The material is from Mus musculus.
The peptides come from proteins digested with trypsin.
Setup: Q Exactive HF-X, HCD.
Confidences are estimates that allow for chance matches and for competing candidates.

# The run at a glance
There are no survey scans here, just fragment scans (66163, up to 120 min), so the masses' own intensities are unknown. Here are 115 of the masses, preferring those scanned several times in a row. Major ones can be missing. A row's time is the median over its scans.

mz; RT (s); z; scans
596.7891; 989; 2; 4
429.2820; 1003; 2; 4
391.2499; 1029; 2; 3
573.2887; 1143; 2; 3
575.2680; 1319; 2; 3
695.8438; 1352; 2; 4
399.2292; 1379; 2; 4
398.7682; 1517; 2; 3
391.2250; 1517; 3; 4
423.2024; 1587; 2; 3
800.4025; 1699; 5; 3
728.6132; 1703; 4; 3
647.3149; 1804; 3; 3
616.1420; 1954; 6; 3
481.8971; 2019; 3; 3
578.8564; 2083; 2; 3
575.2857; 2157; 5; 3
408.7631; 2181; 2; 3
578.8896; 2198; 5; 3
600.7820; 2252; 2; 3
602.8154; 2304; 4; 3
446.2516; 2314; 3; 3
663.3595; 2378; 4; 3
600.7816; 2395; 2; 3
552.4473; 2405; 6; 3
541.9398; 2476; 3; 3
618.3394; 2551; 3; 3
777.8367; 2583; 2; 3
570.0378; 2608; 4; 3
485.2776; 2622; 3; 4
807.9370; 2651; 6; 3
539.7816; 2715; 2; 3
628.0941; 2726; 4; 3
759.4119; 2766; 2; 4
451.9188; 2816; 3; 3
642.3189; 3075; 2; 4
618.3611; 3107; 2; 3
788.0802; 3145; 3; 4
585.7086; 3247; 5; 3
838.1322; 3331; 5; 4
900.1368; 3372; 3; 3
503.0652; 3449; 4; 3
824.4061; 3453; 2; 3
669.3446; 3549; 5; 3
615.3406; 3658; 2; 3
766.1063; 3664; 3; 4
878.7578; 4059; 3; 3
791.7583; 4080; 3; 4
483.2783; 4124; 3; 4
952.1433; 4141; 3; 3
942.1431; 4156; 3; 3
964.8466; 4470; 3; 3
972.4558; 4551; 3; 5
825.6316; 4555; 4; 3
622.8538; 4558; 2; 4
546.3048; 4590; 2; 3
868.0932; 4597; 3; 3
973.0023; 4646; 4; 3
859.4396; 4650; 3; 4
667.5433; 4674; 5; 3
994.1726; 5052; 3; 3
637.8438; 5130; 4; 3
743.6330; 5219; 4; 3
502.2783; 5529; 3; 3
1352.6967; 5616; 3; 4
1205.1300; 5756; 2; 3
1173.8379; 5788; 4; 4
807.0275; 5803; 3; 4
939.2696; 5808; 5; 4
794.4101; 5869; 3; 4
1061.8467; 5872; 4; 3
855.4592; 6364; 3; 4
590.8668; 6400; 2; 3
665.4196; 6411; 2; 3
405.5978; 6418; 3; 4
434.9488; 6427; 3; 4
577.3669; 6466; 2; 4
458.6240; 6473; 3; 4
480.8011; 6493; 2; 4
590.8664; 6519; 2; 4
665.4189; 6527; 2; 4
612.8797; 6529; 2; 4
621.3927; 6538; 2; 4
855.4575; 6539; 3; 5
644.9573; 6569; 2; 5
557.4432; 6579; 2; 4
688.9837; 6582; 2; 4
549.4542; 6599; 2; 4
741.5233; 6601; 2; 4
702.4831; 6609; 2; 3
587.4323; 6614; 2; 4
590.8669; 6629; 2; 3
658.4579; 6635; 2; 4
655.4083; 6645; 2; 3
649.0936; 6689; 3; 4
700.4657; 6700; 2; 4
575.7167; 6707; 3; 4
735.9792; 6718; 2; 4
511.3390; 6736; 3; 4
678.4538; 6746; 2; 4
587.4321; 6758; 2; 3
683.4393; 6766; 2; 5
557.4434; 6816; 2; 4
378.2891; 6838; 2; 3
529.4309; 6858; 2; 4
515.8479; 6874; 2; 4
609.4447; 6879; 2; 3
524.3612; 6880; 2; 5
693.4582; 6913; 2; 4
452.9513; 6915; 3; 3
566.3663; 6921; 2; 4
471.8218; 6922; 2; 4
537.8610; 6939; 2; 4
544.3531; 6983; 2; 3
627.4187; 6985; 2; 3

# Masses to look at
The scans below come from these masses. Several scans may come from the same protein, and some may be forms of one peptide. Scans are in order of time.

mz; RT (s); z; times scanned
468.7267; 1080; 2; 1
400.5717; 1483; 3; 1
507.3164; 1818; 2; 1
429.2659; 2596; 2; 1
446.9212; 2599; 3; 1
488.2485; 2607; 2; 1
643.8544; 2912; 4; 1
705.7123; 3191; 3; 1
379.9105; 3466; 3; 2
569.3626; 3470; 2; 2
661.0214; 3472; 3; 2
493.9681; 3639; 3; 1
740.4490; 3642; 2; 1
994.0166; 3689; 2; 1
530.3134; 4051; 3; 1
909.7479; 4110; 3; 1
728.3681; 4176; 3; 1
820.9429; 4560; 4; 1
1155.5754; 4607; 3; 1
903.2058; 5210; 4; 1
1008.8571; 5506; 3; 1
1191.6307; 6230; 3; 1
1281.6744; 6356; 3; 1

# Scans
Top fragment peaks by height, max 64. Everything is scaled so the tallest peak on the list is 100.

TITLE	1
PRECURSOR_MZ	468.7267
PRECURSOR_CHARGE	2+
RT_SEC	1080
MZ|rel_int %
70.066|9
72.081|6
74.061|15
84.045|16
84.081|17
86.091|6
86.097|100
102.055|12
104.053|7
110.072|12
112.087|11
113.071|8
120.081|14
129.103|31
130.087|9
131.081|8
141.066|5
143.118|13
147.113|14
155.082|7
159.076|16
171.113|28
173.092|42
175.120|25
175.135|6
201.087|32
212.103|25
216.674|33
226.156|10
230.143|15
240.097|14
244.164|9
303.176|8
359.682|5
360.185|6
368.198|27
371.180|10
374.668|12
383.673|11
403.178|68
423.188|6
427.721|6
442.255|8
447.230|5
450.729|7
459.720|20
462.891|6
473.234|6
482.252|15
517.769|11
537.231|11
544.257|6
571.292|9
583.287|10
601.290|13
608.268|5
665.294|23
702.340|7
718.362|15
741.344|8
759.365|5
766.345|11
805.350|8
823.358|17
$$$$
Peak annotations:
- T immonium, 74.06
- E-H2O immonium, 84.05
- K-NH3 immonium, 84.08
- L/I immonium, 86.10
- E immonium, 102.06
- M immonium, 104.05
- y1-H2O, 129.10
- y1-NH3, 130.09
- a2, 143.12
- y1, 147.11
- b2, 171.11
- a3, 244.16
- y7-H2O^2, 374.67
- y7^2, 383.67
- y8-H2O^2, 403.18
- y3, 423.19
- p-H2O^2, 459.72
- y4-CH4SO, 473.23
- y4, 537.23
- y6-CH4SO, 601.29
- y5, 608.27
- y6, 665.29
- y7-CH4SO, 702.34
- y8-CH4SO, 759.37
- y7, 766.35
- y8-H2O, 805.35
- y8, 823.36
Top hit: LGTGANM(+15.99)EK (99%)
Source protein: HECT domain E3 ubiquitin protein ligase 4 (Hectd4, E9Q2E4)

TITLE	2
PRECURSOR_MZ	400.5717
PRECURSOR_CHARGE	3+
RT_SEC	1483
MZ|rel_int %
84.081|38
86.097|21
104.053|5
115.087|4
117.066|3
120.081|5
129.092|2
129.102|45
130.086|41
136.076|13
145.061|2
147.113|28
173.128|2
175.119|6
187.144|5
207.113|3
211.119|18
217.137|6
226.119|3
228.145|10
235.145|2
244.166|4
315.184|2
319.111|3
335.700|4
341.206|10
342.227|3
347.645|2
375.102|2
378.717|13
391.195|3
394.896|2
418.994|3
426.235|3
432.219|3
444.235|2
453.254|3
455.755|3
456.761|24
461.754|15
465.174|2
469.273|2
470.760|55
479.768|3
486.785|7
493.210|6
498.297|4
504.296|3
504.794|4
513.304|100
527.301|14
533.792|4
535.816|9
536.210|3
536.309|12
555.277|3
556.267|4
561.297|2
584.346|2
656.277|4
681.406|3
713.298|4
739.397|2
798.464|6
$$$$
Peak annotations:
- K-NH3 immonium, 84.08
- L/I immonium, 86.10
- F immonium, 120.08
- y1-H2O, 129.10
- y1-NH3, 130.09
- y1, 147.11
- b2-NH3, 211.12
- b2, 228.15
- b6^2, 378.72
- p-NH3^3, 394.90
- b4, 453.25
- b8-H2O^2, 461.75
- b8^2, 470.76
- y8^2, 486.79
- b9^2, 527.30
- b6-NH3, 739.40
Top hit: ARPQFRPSIK (99%)
Source protein: HECT domain E3 ubiquitin protein ligase 4 (Hectd4, E9Q2E4)

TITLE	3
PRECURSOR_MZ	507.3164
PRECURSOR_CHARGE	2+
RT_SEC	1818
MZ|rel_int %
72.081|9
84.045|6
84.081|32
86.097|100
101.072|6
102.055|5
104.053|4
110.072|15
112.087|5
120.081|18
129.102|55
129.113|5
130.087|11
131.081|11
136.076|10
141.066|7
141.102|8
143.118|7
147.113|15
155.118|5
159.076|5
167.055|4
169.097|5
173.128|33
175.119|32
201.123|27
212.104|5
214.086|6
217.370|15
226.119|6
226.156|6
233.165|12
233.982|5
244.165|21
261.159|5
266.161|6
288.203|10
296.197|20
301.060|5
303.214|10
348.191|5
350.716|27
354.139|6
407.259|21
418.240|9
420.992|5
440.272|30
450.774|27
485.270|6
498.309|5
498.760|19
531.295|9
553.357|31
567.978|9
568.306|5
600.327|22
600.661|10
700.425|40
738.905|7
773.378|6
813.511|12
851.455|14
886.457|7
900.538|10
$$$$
Peak annotations:
- K-NH3 immonium, 84.08
- L/I immonium, 86.10
- H immonium, 110.07
- R-NH3 immonium, 112.09
- F immonium, 120.08
- R immonium, 129.11
- a2, 173.13
- y1, 175.12
- b2, 201.12
- int IF-CO, 233.17
- int IF, 261.16
- int HK, 266.16
- b3-H2O, 296.20
- y2, 303.21
- int SIF, 348.19
- y5^2, 350.72
- y6^2, 407.26
- y3, 440.27
- y7^2, 450.77
- p-H2O^2, 498.31
- y4, 553.36
- y5, 700.43
- y6, 813.51
- y7, 900.54
Top hit: LSIFIHKR (99%)
Source protein: HECT domain E3 ubiquitin protein ligase 4 (Hectd4, E9Q2E4)

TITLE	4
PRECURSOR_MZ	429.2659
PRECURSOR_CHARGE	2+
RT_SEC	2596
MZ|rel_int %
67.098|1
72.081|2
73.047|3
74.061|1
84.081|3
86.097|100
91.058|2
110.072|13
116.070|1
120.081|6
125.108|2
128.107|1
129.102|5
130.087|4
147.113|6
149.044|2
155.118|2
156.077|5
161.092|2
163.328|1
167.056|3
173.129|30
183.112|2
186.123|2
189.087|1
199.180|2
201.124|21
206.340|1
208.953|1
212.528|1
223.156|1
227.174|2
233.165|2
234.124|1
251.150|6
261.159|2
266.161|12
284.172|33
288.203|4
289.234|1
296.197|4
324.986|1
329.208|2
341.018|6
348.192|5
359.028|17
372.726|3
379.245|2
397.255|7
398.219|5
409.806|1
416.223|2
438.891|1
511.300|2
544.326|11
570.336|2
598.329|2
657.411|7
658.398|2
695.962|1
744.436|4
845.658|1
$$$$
Relative to scan 3, the neutral mass is about 156.10 Da lighter. The peaks in common include that scan's b2. Shifted by that mass: that scan's y2 to 147.11 (y1 here), y3 to 284.17 (y2 here), y4 to 397.26 (y3 here), y5 to 544.33 (y4 here), y6 to 657.41 (y5 here).
Peak annotations:
- K-NH3 immonium, 84.08
- L/I immonium, 86.10
- H immonium, 110.07
- F immonium, 120.08
- y1-H2O, 129.10
- y1-NH3, 130.09
- y1, 147.11
- a2, 173.13
- b2-H2O, 183.11
- b2, 201.12
- int IH-CO, 223.16
- int IF-CO, 233.17
- int IH, 251.15
- int IF, 261.16
- y2-H2O, 266.16
- y2, 284.17
- b3-H2O, 296.20
- y5^2, 329.21
- int SIF, 348.19
- y6^2, 372.73
- y3-H2O, 379.25
- y3, 397.26
- int FIH, 398.22
- int IFIH, 511.30
- y4, 544.33
- y5, 657.41
- y6, 744.44
Top hit: LSIFIHK (99%)
Source protein: HECT domain E3 ubiquitin protein ligase 4 (Hectd4, E9Q2E4)

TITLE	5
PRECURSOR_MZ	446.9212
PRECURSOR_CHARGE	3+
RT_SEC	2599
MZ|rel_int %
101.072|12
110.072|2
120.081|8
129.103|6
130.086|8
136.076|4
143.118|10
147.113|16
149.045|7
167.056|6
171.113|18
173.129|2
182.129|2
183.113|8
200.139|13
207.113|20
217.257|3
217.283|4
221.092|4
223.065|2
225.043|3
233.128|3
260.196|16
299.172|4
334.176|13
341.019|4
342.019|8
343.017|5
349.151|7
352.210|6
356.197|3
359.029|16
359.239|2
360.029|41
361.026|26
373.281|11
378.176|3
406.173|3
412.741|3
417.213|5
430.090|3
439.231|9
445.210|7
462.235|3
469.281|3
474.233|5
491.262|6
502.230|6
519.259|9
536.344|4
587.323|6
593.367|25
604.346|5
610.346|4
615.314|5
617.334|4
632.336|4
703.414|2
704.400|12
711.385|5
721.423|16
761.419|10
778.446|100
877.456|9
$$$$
Peak annotations:
- a1, 101.07
- H immonium, 110.07
- a2, 200.14
- y6^2, 356.20
- y3, 359.24
- y7^2, 412.74
- y8^2, 469.28
- y5, 610.35
- y6, 711.39
Top hit: QVSSLLTNHLAR (90%)
Source protein: HECT domain E3 ubiquitin protein ligase 4 (Hectd4, E9Q2E4)

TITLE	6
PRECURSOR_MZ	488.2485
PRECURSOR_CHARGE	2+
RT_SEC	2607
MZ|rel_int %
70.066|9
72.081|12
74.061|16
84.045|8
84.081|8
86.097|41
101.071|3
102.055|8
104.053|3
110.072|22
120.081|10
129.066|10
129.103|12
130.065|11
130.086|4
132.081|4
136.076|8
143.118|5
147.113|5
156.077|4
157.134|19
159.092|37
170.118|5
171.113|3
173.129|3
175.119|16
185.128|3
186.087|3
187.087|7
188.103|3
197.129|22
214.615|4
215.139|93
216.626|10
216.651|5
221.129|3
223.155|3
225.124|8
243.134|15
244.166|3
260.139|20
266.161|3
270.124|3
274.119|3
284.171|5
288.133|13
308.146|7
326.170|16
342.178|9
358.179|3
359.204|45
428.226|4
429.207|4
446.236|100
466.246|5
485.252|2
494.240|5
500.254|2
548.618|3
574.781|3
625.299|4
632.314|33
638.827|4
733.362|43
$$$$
Peak annotations:
- P immonium, 70.07
- T immonium, 74.06
- E-H2O immonium, 84.05
- L/I immonium, 86.10
- a1, 102.06
- W immonium, 159.09
- y1, 175.12
- y4-H2O^2, 214.62
- a2, 215.14
- b2-H2O, 225.12
- b2, 243.13
- int TW-CO, 260.14
- int TW-H2O, 270.12
- int WS, 274.12
- int TW, 288.13
- y5-NH3^2, 308.15
- b3-H2O, 326.17
- y3-NH3, 342.18
- y6-H2O^2, 358.18
- y3, 359.20
- y4-H2O, 428.23
- y4-NH3, 429.21
- y4, 446.24
- y5, 632.31
- y6, 733.36
Top hit: EITWSPSR (99%)
Source protein: HECT domain E3 ubiquitin protein ligase 4 (Hectd4, E9Q2E4)

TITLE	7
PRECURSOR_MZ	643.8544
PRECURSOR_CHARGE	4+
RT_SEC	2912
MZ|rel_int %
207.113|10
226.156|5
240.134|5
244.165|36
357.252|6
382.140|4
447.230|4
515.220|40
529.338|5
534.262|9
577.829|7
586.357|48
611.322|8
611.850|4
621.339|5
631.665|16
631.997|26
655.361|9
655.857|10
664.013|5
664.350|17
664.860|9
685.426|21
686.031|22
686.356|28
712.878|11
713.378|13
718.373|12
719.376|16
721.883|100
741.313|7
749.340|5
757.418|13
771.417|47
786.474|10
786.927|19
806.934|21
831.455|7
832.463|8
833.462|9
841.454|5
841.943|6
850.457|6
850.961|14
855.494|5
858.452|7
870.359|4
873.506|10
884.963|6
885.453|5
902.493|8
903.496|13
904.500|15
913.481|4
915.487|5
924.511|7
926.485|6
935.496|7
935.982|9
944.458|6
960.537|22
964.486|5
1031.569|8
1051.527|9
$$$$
Peak annotations:
- y2-H2O, 226.16
- y2, 244.17
- y3, 357.25
- y5, 529.34
- b11^2, 577.83
- y6, 586.36
- b12^2, 621.34
- b13-H2O^2, 655.86
- b13^2, 664.86
- y7, 685.43
- b14-H2O^2, 712.88
- b14-NH3^2, 713.38
- b14^2, 721.88
- b15^2, 771.42
- y8, 786.47
- b16^2, 806.93
- b17-H2O^2, 841.45
- b17-NH3^2, 841.94
- b17^2, 850.46
- y9-H2O, 855.49
- y9, 873.51
- b18-H2O^2, 884.96
- b18-NH3^2, 885.45
- b19-H2O^2, 935.50
- b19-NH3^2, 935.98
- y10, 960.54
- y11, 1031.57
Top hit: KGLTVVTRSPDSSNVASSTVGTALPK (99%)
Source protein: HECT domain E3 ubiquitin protein ligase 4 (Hectd4, E9Q2E4)
Looks chimeric with: SFM(+15.99)ALSQDIQK (2+, m/z 642.32): b3 382.14, y6 718.37, y7 831.46, y8 902.49

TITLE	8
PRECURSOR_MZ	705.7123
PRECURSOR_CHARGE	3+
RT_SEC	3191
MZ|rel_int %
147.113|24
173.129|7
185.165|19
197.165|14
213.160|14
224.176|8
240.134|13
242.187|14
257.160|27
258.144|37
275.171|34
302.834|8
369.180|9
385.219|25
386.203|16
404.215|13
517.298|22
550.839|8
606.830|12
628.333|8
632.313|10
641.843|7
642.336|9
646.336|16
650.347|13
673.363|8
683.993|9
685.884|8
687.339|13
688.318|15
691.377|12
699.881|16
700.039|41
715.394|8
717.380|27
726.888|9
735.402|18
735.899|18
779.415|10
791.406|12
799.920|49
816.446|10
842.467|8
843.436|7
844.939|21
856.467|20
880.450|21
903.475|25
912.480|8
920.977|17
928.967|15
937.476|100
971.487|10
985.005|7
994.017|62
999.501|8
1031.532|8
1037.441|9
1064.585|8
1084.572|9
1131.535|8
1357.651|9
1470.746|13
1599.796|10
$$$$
Peak annotations:
- y1, 147.11
- b2-H2O, 224.18
- b2, 242.19
- y2-H2O, 257.16
- y2-NH3, 258.14
- y2, 275.17
- y3-H2O, 386.20
- y3, 404.22
- y4, 517.30
- b10^2, 606.83
- y5-H2O, 628.33
- b11-NH3^2, 641.84
- y5, 646.34
- b11^2, 650.35
- b6, 687.34
- b12-NH3^2, 691.38
- b12^2, 699.88
- p-NH3^3, 700.04
- y6, 717.38
- b13-NH3^2, 726.89
- b13^2, 735.40
- b13^2 M+1, 735.90
- y13^2, 779.42
- b14-NH3^2, 791.41
- b14^2, 799.92
- y7, 816.45
- b7, 843.44
- y14^2, 844.94
- b15^2, 856.47
- y15^2, 880.45
- y8, 903.48
- b16-NH3^2, 912.48
- b16^2, 920.98
- y16-NH3^2, 928.97
- y16^2, 937.48
- b17^2, 985.01
- y17^2, 994.02
- y9, 1031.53
- b9, 1084.57
Top hit: KLNAMERQLQSVAELEQK (99%)
Source protein: HECT domain E3 ubiquitin protein ligase 4 (Hectd4, E9Q2E4)

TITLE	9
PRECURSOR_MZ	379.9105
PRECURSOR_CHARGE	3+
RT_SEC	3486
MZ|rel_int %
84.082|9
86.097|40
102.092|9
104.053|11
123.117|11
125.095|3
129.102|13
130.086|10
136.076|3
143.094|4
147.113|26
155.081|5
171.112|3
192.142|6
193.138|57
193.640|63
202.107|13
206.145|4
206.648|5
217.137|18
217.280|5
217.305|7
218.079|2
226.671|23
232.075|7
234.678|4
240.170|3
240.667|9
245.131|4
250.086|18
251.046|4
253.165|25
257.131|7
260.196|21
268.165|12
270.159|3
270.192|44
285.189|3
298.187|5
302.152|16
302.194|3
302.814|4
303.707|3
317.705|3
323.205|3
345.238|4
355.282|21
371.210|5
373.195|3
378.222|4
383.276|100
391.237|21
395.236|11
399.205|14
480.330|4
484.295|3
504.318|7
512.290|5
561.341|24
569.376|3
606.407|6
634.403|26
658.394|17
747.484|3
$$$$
Peak annotations:
- K-NH3 immonium, 84.08
- L/I immonium, 86.10
- M immonium, 104.05
- y1-H2O, 129.10
- y1-NH3, 130.09
- y1, 147.11
- int PG, 155.08
- int GI, 171.11
- b3^2, 192.14
- int IM-CO, 217.14
- b4^2, 240.67
- int IM, 245.13
- b2-NH3, 253.17
- y2, 260.20
- int PGI, 268.17
- b2, 270.19
- int GIM, 302.15
- b6^2, 317.71
- a3, 355.28
- b3, 383.28
- y3, 391.24
- int PGIM, 399.21
- b4, 480.33
- y4, 504.32
- int PGIMI, 512.29
- y5, 561.34
- a6, 606.41
- b6, 634.40
- y6, 658.39
- b7, 747.48
Top hit: IRLPPGIMIK (99%)
Source protein: HECT domain E3 ubiquitin protein ligase 4 (Hectd4, E9Q2E4)

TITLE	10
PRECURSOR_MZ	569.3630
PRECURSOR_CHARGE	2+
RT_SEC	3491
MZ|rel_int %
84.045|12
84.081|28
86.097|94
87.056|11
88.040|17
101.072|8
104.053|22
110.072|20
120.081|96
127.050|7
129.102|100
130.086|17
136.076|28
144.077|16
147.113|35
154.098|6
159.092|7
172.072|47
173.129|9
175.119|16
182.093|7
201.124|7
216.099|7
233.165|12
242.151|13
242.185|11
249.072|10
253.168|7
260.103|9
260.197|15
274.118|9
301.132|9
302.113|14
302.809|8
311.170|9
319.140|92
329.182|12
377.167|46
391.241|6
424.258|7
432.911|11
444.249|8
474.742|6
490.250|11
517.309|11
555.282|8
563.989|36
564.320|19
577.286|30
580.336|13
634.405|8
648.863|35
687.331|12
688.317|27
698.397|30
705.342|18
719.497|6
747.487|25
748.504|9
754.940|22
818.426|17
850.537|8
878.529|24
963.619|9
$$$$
Same neutral mass as scan 9, at another charge and at about the same time. The peaks in common include scan 9's b6, b7, y1, y2 and y3.
Peak annotations:
- K-NH3 immonium, 84.08
- L/I immonium, 86.10
- M immonium, 104.05
- y1-H2O, 129.10
- y1-NH3, 130.09
- y1, 147.11
- y2-H2O, 242.19
- b2-NH3, 253.17
- y2, 260.20
- y3, 391.24
- b6, 634.41
- a7, 719.50
- b7, 747.49
- a8, 850.54
- b8, 878.53
Top hit: IRLPPGIMIK (90%)
Source protein: HECT domain E3 ubiquitin protein ligase 4 (Hectd4, E9Q2E4)

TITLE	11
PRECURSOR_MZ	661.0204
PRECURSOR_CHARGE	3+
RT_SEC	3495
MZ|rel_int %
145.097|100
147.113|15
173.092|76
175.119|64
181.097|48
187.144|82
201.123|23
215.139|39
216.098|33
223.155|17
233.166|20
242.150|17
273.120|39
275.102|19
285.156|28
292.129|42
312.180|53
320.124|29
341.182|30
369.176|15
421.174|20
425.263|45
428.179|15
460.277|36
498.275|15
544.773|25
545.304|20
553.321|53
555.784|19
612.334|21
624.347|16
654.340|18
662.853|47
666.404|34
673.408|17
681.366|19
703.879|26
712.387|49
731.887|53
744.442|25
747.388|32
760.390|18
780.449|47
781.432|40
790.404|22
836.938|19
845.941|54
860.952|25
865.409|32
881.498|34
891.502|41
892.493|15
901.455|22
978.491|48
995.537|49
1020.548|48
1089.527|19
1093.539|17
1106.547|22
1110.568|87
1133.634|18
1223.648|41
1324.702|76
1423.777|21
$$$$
Peak annotations:
- a2, 145.10
- b2, 173.09
- y1, 175.12
- int TL-CO, 187.14
- int VT, 201.12
- int TL, 215.14
- int TN, 216.10
- int LQ, 242.15
- int TNG, 273.12
- int NGL, 285.16
- y2, 312.18
- y3, 425.26
- b5-NH3, 428.18
- y8^2, 498.28
- y4, 553.32
- y9^2, 555.78
- y10^2, 612.33
- y11-NH3^2, 654.34
- y11^2, 662.85
- y5, 666.40
- y12-NH3^2, 703.88
- y12^2, 712.39
- y6, 780.45
- y15-NH3^2, 845.94
- y7, 881.50
- y8, 995.54
- y9-NH3, 1093.54
- y9, 1110.57
- y10, 1223.65
- y11, 1324.70
- y12, 1423.78
Top hit: TATNGLVTLDNTNLQIHR (99%)
Source protein: HECT domain E3 ubiquitin protein ligase 4 (Hectd4, E9Q2E4)
Looks chimeric with: YQEVTNNLEFAKELQR (3+, m/z 661.34): b2 292.13, b3 421.17, y4 545.30, y6 744.44, y7 891.50, y8 1020.55, y9 1133.63

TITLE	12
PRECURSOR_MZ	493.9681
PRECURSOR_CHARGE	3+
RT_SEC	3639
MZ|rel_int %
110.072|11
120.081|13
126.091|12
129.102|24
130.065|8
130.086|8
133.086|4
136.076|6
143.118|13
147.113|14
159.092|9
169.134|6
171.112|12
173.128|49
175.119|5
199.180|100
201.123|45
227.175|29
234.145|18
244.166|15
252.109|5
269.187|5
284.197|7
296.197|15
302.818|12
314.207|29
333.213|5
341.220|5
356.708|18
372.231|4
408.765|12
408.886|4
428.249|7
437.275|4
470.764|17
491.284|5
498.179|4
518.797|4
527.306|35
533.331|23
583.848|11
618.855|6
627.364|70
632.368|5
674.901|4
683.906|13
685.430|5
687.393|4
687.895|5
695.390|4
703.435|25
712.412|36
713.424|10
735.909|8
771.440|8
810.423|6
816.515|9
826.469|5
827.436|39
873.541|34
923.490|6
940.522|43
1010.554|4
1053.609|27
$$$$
Peak annotations:
- y1-H2O, 129.10
- y1-NH3, 130.09
- y1, 147.11
- int LS-CO, 173.13
- a2, 199.18
- int LS, 201.12
- b2, 227.18
- y2, 244.17
- b3-H2O, 296.20
- b3, 314.21
- y6^2, 356.71
- y4, 428.25
- y8^2, 470.76
- y9-NH3^2, 518.80
- y9^2, 527.31
- y10^2, 583.85
- y11-NH3^2, 618.86
- y11^2, 627.36
- y12-H2O^2, 674.90
- y12^2, 683.91
- y6, 712.41
- y7, 827.44
- y8-NH3, 923.49
- y8, 940.52
- y9, 1053.61
Top hit: LLSLLLDQRPSPK (99%)
Source protein: HECT domain E3 ubiquitin protein ligase 4 (Hectd4, E9Q2E4)

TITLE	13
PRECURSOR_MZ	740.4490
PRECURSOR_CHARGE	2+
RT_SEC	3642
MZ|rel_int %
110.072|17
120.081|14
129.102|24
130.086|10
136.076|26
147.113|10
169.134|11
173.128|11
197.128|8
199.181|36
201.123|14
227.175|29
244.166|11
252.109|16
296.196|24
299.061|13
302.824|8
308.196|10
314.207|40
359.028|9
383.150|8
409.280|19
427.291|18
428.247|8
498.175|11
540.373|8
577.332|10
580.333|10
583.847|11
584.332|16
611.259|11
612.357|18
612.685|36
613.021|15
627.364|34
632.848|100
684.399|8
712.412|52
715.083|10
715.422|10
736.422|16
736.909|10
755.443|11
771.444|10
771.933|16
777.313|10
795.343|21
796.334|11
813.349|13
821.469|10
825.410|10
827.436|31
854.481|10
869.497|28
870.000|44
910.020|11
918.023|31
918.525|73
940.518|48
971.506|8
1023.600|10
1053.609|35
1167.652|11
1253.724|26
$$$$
Same neutral mass as scan 12, in a different charge state and at about the same time. Shared peaks include scan 12's y2, y4, y6, y7, y8, y9, y10^2 and y11^2.
Peak annotations:
- y1-H2O, 129.10
- y1-NH3, 130.09
- y1, 147.11
- a2, 199.18
- b2, 227.18
- y2, 244.17
- b3-H2O, 296.20
- b3, 314.21
- b4-H2O, 409.28
- b4, 427.29
- y4, 428.25
- b5, 540.37
- y10^2, 583.85
- y11^2, 627.36
- y6, 712.41
- y7, 827.44
- y8, 940.52
- y9, 1053.61
- y11, 1253.72
Top hit: LLSLLLDQRPSPK (99%)
Source protein: HECT domain E3 ubiquitin protein ligase 4 (Hectd4, E9Q2E4)

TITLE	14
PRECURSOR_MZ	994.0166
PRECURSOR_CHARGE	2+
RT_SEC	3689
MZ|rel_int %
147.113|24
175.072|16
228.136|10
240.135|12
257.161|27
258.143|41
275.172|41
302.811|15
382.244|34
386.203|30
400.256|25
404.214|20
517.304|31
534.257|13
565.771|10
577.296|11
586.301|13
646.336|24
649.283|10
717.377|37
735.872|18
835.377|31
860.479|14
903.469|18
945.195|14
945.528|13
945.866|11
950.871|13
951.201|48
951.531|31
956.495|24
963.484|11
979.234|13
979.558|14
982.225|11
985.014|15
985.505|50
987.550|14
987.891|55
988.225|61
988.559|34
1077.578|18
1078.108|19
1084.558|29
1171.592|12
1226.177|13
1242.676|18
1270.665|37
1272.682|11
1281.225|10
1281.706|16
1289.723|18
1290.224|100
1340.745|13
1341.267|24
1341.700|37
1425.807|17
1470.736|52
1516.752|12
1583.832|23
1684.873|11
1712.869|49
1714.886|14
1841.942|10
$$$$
Relative to scan 8, the neutral mass is about 128.10 Da lighter. Shared peaks include scan 8's y1, y2, y3, y4, y5, y6 and y8. Moved by the same mass, divided by the ion's charge: that scan's b9 to 956.50 (b8 here), b11^2 to 586.30 (b10^2 here), b14^2 to 735.87 (b13^2 here).
Peak annotations:
- y1, 147.11
- b2, 228.14
- y2-H2O, 257.16
- y2-NH3, 258.14
- y2, 275.17
- y3-H2O, 386.20
- y3, 404.21
- y4, 517.30
- b10-H2O^2, 577.30
- b10^2, 586.30
- y5, 646.34
- y6, 717.38
- b13^2, 735.87
- y8, 903.47
- b8, 956.50
- p-H2O^2, 985.01
- p-NH3^2, 985.51
- b9, 1084.56
- b10, 1171.59
- b11, 1270.67
- y11, 1272.68
- b12, 1341.70
- b13, 1470.74
- b14, 1583.83
- a15, 1684.87
- b15, 1712.87
Top hit: LNAMERQLQSVAELEQK (99%)
Source protein: HECT domain E3 ubiquitin protein ligase 4 (Hectd4, E9Q2E4)

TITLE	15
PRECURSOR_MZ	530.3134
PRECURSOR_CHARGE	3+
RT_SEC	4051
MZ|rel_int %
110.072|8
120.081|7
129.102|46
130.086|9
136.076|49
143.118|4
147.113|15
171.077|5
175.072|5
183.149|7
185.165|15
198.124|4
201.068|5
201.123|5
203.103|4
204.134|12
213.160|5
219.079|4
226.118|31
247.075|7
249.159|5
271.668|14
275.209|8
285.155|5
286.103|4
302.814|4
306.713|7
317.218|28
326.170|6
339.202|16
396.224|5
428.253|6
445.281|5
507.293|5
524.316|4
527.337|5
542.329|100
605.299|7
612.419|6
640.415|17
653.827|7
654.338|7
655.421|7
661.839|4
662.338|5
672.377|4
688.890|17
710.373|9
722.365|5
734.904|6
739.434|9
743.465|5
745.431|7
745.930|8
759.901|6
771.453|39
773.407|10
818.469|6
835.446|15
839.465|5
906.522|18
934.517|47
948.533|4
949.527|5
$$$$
Peak annotations:
- y1-H2O, 129.10
- y1-NH3, 130.09
- Y immonium, 136.08
- y1, 147.11
- a2, 185.17
- int PQ-CO, 198.12
- int LS, 201.12
- y2, 204.13
- b2, 213.16
- int PQ, 226.12
- y5^2, 271.67
- y3, 317.22
- int IPQ, 339.20
- int PQLG, 396.22
- y4-NH3, 428.25
- y4, 445.28
- y5, 542.33
- a6, 612.42
- b6, 640.42
- y12^2, 688.89
- a7, 743.47
- y13^2, 745.43
- y13^2 M+1, 745.93
- b7, 771.45
- y7, 818.47
- a8, 906.52
- b8, 934.52
- y8, 949.53
Top hit: VLSRALMYIPQLGK (99%)
Source protein: HECT domain E3 ubiquitin protein ligase 4 (Hectd4, E9Q2E4)

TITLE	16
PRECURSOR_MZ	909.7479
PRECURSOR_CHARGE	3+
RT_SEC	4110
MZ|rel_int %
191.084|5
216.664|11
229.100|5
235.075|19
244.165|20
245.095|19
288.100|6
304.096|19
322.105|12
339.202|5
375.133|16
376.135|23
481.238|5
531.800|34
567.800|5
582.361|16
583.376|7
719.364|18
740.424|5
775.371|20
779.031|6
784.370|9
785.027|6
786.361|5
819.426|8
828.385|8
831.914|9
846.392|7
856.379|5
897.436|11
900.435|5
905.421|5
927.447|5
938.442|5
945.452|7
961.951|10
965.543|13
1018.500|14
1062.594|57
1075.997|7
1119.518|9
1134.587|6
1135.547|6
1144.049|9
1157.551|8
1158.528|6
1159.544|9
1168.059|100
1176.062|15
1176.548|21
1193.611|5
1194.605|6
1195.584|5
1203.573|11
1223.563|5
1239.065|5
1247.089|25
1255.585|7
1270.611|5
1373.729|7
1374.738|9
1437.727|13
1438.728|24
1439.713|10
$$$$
Peak annotations:
- b2, 235.08
- b3-H2O, 304.10
- b3, 322.11
- b4-H2O, 375.13
- y9^2, 567.80
- y13^2, 775.37
- y14^2, 831.91
- y15^2, 897.44
- y16^2, 961.95
- y17^2, 1018.50
- y18^2, 1076.00
- y19^2, 1119.52
- y9, 1134.59
- y20-NH3^2, 1159.54
- y20^2, 1168.06
- y21^2, 1203.57
- y22^2, 1247.09
Top hit: SM(+15.99)SAPSDLEMIGNEDLEFTRANQR (90%)
Source protein: HECT domain E3 ubiquitin protein ligase 4 (Hectd4, E9Q2E4)
Looks chimeric with: AAASAQTSSAVETLPM(+15.99)MPPQSAPIQPK (3+, m/z 909.12): y2 244.17, y5 582.36, b10 846.39, y9 965.54, y10 1062.59, y13 1437.73

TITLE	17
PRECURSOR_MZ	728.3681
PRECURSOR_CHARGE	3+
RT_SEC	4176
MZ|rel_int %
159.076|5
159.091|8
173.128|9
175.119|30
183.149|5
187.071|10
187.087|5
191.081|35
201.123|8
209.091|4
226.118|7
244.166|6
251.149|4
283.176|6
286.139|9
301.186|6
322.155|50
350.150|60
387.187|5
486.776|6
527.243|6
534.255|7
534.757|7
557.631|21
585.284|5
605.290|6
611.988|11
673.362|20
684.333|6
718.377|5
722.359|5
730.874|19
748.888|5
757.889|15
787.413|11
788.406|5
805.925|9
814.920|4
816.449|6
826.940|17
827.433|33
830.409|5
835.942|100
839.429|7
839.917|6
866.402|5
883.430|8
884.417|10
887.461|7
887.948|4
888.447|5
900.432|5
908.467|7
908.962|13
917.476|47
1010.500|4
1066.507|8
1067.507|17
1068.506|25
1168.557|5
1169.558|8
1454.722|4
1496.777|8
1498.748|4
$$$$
Peak annotations:
- W immonium, 159.09
- y1, 175.12
- int PAG, 226.12
- a2, 322.16
- b2, 350.15
- y8^2, 486.78
- y14^3, 557.63
- y15^3, 611.99
- y11^2, 673.36
- b10^2, 684.33
- p-H2O^3, 722.36
- y12^2, 730.87
- y13^2, 787.41
- y7, 816.45
- y14-H2O^2, 826.94
- y14-NH3^2, 827.43
- y14^2, 835.94
- y15-H2O^2, 908.47
- y15-NH3^2, 908.96
- y15^2, 917.48
Top hit: YWYPIDMLERPPAGYRR (99%)
Source protein: HECT domain E3 ubiquitin protein ligase 4 (Hectd4, E9Q2E4)

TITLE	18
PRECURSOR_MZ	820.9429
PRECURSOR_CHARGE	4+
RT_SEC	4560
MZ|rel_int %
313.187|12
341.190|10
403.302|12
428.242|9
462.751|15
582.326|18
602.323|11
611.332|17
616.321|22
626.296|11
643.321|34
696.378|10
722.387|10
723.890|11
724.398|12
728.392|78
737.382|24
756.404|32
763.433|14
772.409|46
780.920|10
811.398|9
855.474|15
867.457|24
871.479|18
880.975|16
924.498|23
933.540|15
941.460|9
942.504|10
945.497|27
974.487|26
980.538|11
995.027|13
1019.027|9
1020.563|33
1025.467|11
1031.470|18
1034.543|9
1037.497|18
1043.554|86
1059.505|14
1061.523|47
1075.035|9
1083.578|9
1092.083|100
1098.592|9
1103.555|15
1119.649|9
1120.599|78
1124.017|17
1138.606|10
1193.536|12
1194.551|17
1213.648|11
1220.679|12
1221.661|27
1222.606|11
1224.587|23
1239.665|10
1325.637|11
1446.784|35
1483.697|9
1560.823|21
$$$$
Peak annotations:
- y3, 403.30
- y12-NH3^2, 602.32
- b6-NH3, 626.30
- b6, 643.32
- y14^2, 723.89
- y14^2 M+1, 724.40
- y21^3, 728.39
- b7, 756.40
- y7, 763.43
- y15-NH3^2, 772.41
- y15^2, 780.92
- b8, 855.47
- y17^2, 880.98
- b9-H2O, 924.50
- y9, 933.54
- b9, 942.50
- y18^2, 945.50
- y19^2, 995.03
- y10, 1020.56
- y20-H2O^2, 1034.54
- y20^2, 1043.55
- y21-NH3^2, 1083.58
- y21^2, 1092.08
- b11, 1098.59
- y11, 1119.65
- y22^2, 1120.60
- y24^2, 1213.65
- y12, 1220.68
- y14, 1446.78
- y15, 1560.82
Top hit: WAQSGLIVSVGPPVESINPETVSGLSTGDKKK (99%)
Source protein: HECT domain E3 ubiquitin protein ligase 4 (Hectd4, E9Q2E4)

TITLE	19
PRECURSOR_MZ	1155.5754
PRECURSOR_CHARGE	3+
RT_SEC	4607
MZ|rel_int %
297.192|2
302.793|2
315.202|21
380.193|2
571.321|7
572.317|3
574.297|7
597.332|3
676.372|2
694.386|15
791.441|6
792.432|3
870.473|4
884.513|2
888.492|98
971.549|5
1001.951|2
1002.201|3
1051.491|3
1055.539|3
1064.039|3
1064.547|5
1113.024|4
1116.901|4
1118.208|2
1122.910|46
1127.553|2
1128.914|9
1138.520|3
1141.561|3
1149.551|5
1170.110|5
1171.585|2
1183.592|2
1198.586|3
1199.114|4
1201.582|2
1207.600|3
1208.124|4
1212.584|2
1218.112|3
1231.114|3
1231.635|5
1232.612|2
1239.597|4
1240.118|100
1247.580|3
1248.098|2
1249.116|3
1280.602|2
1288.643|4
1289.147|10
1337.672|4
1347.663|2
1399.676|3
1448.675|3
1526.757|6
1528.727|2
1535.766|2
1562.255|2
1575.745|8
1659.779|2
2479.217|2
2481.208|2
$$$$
Peak annotations:
- y3-H2O, 297.19
- y3, 315.20
- int PPGQ, 380.19
- b5, 571.32
- int PPPPGQ, 574.30
- y6, 597.33
- y7, 694.39
- y8, 791.44
- b8, 884.51
- y9, 888.49
- b9, 971.55
- y10-H2O, 1051.49
- y21-H3PO4^2, 1064.04
- y21-H3PO4^2 M+1, 1064.55
- y21^2, 1113.02
- p-H3PO4^3, 1122.91
- b22^2, 1170.11
- y24-H3PO4^2, 1198.59
- b24-H3PO4^2, 1240.12
- y24^2, 1247.58
- b24-NH3^2, 1280.60
- b25-H3PO4^2, 1288.64
- b25-H3PO4^2 M+1, 1289.15
- b25^2, 1337.67
- y26^2, 1347.66
- b30-H3PO4^2, 1526.76
- b30^2, 1575.75
- b32^2, 1659.78
- b24-H3PO4, 2479.22
Top hit: SVRLDVTLSPGDVAGIGWERTEGT(+79.97)PPPPGQPAK (85%) or something unlisted (15%)
Source protein: HECT domain E3 ubiquitin protein ligase 4 (Hectd4, E9Q2E4)

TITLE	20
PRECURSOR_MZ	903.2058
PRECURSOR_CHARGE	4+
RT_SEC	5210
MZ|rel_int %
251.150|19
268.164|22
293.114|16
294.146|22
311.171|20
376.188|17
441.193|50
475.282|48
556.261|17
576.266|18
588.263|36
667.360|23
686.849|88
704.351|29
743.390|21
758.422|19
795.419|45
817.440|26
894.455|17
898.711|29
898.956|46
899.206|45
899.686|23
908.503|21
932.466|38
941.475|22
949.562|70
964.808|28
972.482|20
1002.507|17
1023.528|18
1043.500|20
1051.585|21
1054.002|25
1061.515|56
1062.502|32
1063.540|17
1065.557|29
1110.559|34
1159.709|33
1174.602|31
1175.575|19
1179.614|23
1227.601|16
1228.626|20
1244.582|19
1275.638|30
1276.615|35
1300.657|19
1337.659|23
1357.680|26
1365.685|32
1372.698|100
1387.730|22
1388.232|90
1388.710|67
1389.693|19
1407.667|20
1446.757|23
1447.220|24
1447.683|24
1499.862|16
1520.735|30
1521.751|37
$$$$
Peak annotations:
- int GIP, 268.16
- int YE, 293.11
- b3-H2O, 311.17
- int VEF, 376.19
- b4-NH3, 441.19
- int PTIED, 556.26
- y5, 576.27
- b5-NH3, 588.26
- y12^2, 686.85
- y6, 704.35
- y13^2, 743.39
- int PRDLYL, 758.42
- y7, 817.44
- p-H2O^4, 898.71
- p-NH3^4, 898.96
- p-NH3^4 M+1, 899.21
- y8, 932.47
- y25^3, 964.81
- b17-H2O^2, 972.48
- y26^3, 1002.51
- y9-H2O, 1043.50
- b18-H2O^2, 1054.00
- y9, 1061.52
- y18^2, 1065.56
- b19-H2O^2, 1110.56
- y10, 1174.60
- y11, 1275.64
- y23^2, 1300.66
- y12, 1372.70
Top hit: QTVEFLYEENGGIPRDLYLPTIEDIKDEANK (90%)
Source protein: HECT domain E3 ubiquitin protein ligase 4 (Hectd4, E9Q2E4)

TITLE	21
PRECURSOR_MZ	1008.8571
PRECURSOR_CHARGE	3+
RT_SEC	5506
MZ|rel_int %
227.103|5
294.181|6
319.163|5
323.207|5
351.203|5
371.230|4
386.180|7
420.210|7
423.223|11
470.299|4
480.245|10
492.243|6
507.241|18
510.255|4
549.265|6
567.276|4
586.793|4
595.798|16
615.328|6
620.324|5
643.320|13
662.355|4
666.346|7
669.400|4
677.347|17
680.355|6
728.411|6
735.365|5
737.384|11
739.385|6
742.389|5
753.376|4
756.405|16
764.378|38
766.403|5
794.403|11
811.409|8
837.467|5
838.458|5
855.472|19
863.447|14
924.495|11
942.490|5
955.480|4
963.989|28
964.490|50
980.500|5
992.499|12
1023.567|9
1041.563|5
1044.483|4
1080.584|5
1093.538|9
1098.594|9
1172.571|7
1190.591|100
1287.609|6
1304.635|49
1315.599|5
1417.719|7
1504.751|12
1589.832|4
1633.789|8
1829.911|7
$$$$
Against scan 18, this peptide measures about 256.19 Da lighter. Shared peaks include that scan's b6, b7, b8 and b11. Moved by the same mass: scan 18's y7 to 507.24 (y5 here), y9 to 677.35 (y7 here), y10 to 764.38 (y8 here), y11 to 863.45 (y9 here), y12 to 964.49 (y10 here).
Peak annotations:
- int PE, 227.10
- int PPV, 294.18
- y3, 319.16
- int VGPP, 351.20
- int SGLI, 371.23
- b3, 386.18
- y4, 420.21
- y9-H2O^2, 423.22
- y5, 507.24
- int PPVES, 510.26
- y12-H2O^2, 586.79
- y12^2, 595.80
- a6, 615.33
- y6, 620.32
- b6, 643.32
- y7, 677.35
- a7, 728.41
- b7-NH3, 739.39
- b7, 756.41
- y8, 764.38
- b8-H2O, 837.47
- b8, 855.47
- y9, 863.45
- b9-H2O, 924.50
- y19-NH3^2, 955.48
- y19^2, 963.99
- y10, 964.49
- y20^2, 992.50
- b10-H2O, 1023.57
- b10, 1041.56
- b11-H2O, 1080.58
- y11, 1093.54
- b11, 1098.59
- y12-H2O, 1172.57
- y12, 1190.59
- y13-NH3, 1287.61
- y13, 1304.64
- y14, 1417.72
- y15, 1504.75
- b16-H2O, 1589.83
- y16, 1633.79
- y18, 1829.91
Top hit: WAQSGLIVSVGPPVESINPETVSGLSTGDK (99%)
Source protein: HECT domain E3 ubiquitin protein ligase 4 (Hectd4, E9Q2E4)

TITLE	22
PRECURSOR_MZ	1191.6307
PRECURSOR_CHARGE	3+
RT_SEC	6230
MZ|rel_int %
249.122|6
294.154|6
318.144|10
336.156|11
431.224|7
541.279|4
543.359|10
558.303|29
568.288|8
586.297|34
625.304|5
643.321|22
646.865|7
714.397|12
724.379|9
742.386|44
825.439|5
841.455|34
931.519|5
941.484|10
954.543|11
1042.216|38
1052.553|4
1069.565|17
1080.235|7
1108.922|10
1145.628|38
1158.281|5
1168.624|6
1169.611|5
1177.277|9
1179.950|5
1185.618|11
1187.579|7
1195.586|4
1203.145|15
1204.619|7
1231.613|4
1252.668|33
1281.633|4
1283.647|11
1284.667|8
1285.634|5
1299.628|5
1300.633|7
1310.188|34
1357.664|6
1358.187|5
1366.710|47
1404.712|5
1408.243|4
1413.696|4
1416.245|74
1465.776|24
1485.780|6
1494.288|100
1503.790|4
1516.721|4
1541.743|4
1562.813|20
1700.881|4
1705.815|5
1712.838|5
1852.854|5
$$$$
Peak annotations:
- b2, 249.12
- int HGV, 294.15
- b3-H2O, 318.14
- b3, 336.16
- b4-H2O, 431.22
- y5, 543.36
- a5, 558.30
- b5-H2O, 568.29
- b5, 586.30
- b6-H2O, 625.30
- b6, 643.32
- y11^2, 646.87
- b7-H2O, 724.38
- b7, 742.39
- b8, 841.46
- b9, 954.54
- y18^2, 1052.55
- b10, 1069.57
- y30^3, 1108.92
- y20^2, 1145.63
- b11, 1168.62
- p-H2O^3, 1185.62
- y21^2, 1203.15
- y22^2, 1252.67
- b12, 1283.65
- y23^2, 1310.19
- y24-NH3^2, 1358.19
- y24^2, 1366.71
- y25^2, 1416.25
- y26^2, 1465.78
- y27-NH3^2, 1485.78
- y27^2, 1494.29
- y13-NH3, 1503.79
- y28^2, 1562.81
- b16, 1712.84
Top hit: TFSLHGVVLDVDSVNELVQVETYLRSEGVLVR (90%)
Source protein: HECT domain E3 ubiquitin protein ligase 4 (Hectd4, E9Q2E4)

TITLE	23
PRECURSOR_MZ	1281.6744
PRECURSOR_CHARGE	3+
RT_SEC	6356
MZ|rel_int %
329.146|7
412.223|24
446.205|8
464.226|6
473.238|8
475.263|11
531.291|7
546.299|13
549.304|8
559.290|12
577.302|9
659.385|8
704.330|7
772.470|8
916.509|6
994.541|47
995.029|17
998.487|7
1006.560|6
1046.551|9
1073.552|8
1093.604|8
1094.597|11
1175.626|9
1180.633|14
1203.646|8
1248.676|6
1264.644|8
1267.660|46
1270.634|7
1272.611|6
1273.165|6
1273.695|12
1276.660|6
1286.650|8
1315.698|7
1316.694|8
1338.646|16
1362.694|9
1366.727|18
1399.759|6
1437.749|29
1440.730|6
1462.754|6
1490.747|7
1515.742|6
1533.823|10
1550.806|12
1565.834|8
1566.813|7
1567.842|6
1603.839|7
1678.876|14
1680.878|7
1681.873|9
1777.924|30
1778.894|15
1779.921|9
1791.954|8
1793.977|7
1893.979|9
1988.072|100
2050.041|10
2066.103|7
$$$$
Peak annotations:
- y4, 475.26
- y5, 546.30
- y6, 659.39
- y7, 772.47
- y9, 1006.56
- b20-NH3^2, 1073.55
- y10, 1093.60
- y11, 1180.63
- y24^2, 1264.64
- y12, 1267.66
- y13, 1366.73
- y14, 1437.75
- b28^2, 1462.75
- b14, 1533.82
- y15, 1565.83
- y30-NH3^2, 1567.84
- b15, 1680.88
- b15 M+1, 1681.87
- y17, 1777.92
- y34-NH3^2, 1791.95
- b16, 1793.98
- y20, 2050.04
- b19, 2066.10
Top hit: DKPTYSVLLGQLFAFIGTNPDQAVSSSSFLLAAQTR (90%)
Source protein: HECT domain E3 ubiquitin protein ligase 4 (Hectd4, E9Q2E4)

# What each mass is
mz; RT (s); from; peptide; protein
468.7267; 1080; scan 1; LGTGANM(+15.99)EK; Hectd4
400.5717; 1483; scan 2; ARPQFRPSIK; Hectd4
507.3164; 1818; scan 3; LSIFIHKR; Hectd4
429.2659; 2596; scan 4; LSIFIHK; Hectd4
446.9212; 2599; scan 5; QVSSLLTNHLAR; Hectd4
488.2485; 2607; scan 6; EITWSPSR; Hectd4
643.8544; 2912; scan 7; KGLTVVTRSPDSSNVASSTVGTALPK; Hectd4
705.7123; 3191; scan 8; KLNAMERQLQSVAELEQK; Hectd4
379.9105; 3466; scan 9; IRLPPGIMIK; Hectd4
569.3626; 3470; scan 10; IRLPPGIMIK; Hectd4
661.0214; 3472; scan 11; TATNGLVTLDNTNLQIHR; Hectd4
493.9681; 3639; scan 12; LLSLLLDQRPSPK; Hectd4
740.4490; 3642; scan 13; LLSLLLDQRPSPK; Hectd4
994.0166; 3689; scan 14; LNAMERQLQSVAELEQK; Hectd4
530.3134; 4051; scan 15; VLSRALMYIPQLGK; Hectd4
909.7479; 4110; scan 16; SM(+15.99)SAPSDLEMIGNEDLEFTRANQR; Hectd4
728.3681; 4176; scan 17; YWYPIDMLERPPAGYRR; Hectd4
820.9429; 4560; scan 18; WAQSGLIVSVGPPVESINPETVSGLSTGDKKK; Hectd4
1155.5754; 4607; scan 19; SVRLDVTLSPGDVAGIGWERTEGT(+79.97)PPPPGQPAK; Hectd4
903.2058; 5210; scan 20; QTVEFLYEENGGIPRDLYLPTIEDIKDEANK; Hectd4
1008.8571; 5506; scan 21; WAQSGLIVSVGPPVESINPETVSGLSTGDK; Hectd4
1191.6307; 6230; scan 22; TFSLHGVVLDVDSVNELVQVETYLRSEGVLVR; Hectd4
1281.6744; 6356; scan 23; DKPTYSVLLGQLFAFIGTNPDQAVSSSSFLLAAQTR; Hectd4

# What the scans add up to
- Scans 1, 2, 3, 4, 5, 6, 7, 8, 9, 10, 11, 12, 13, 14, 15, 16, 17, 18, 19, 20, 21, 22 and 23: 21 peptides of HECT domain E3 ubiquitin protein ligase 4 (Hectd4, E9Q2E4). These scans cover residues 1292-1301, 1309-1318, 1373-1390, 1528-1551, 1576-1611, 1778-1789, 1833-1845, 1952-1959, 1982-1990, 2021-2052, 2114-2127, 2362-2369, 2480-2512, 2719-2749, 2757-2782 and 2791-2857 of its 4418 residues.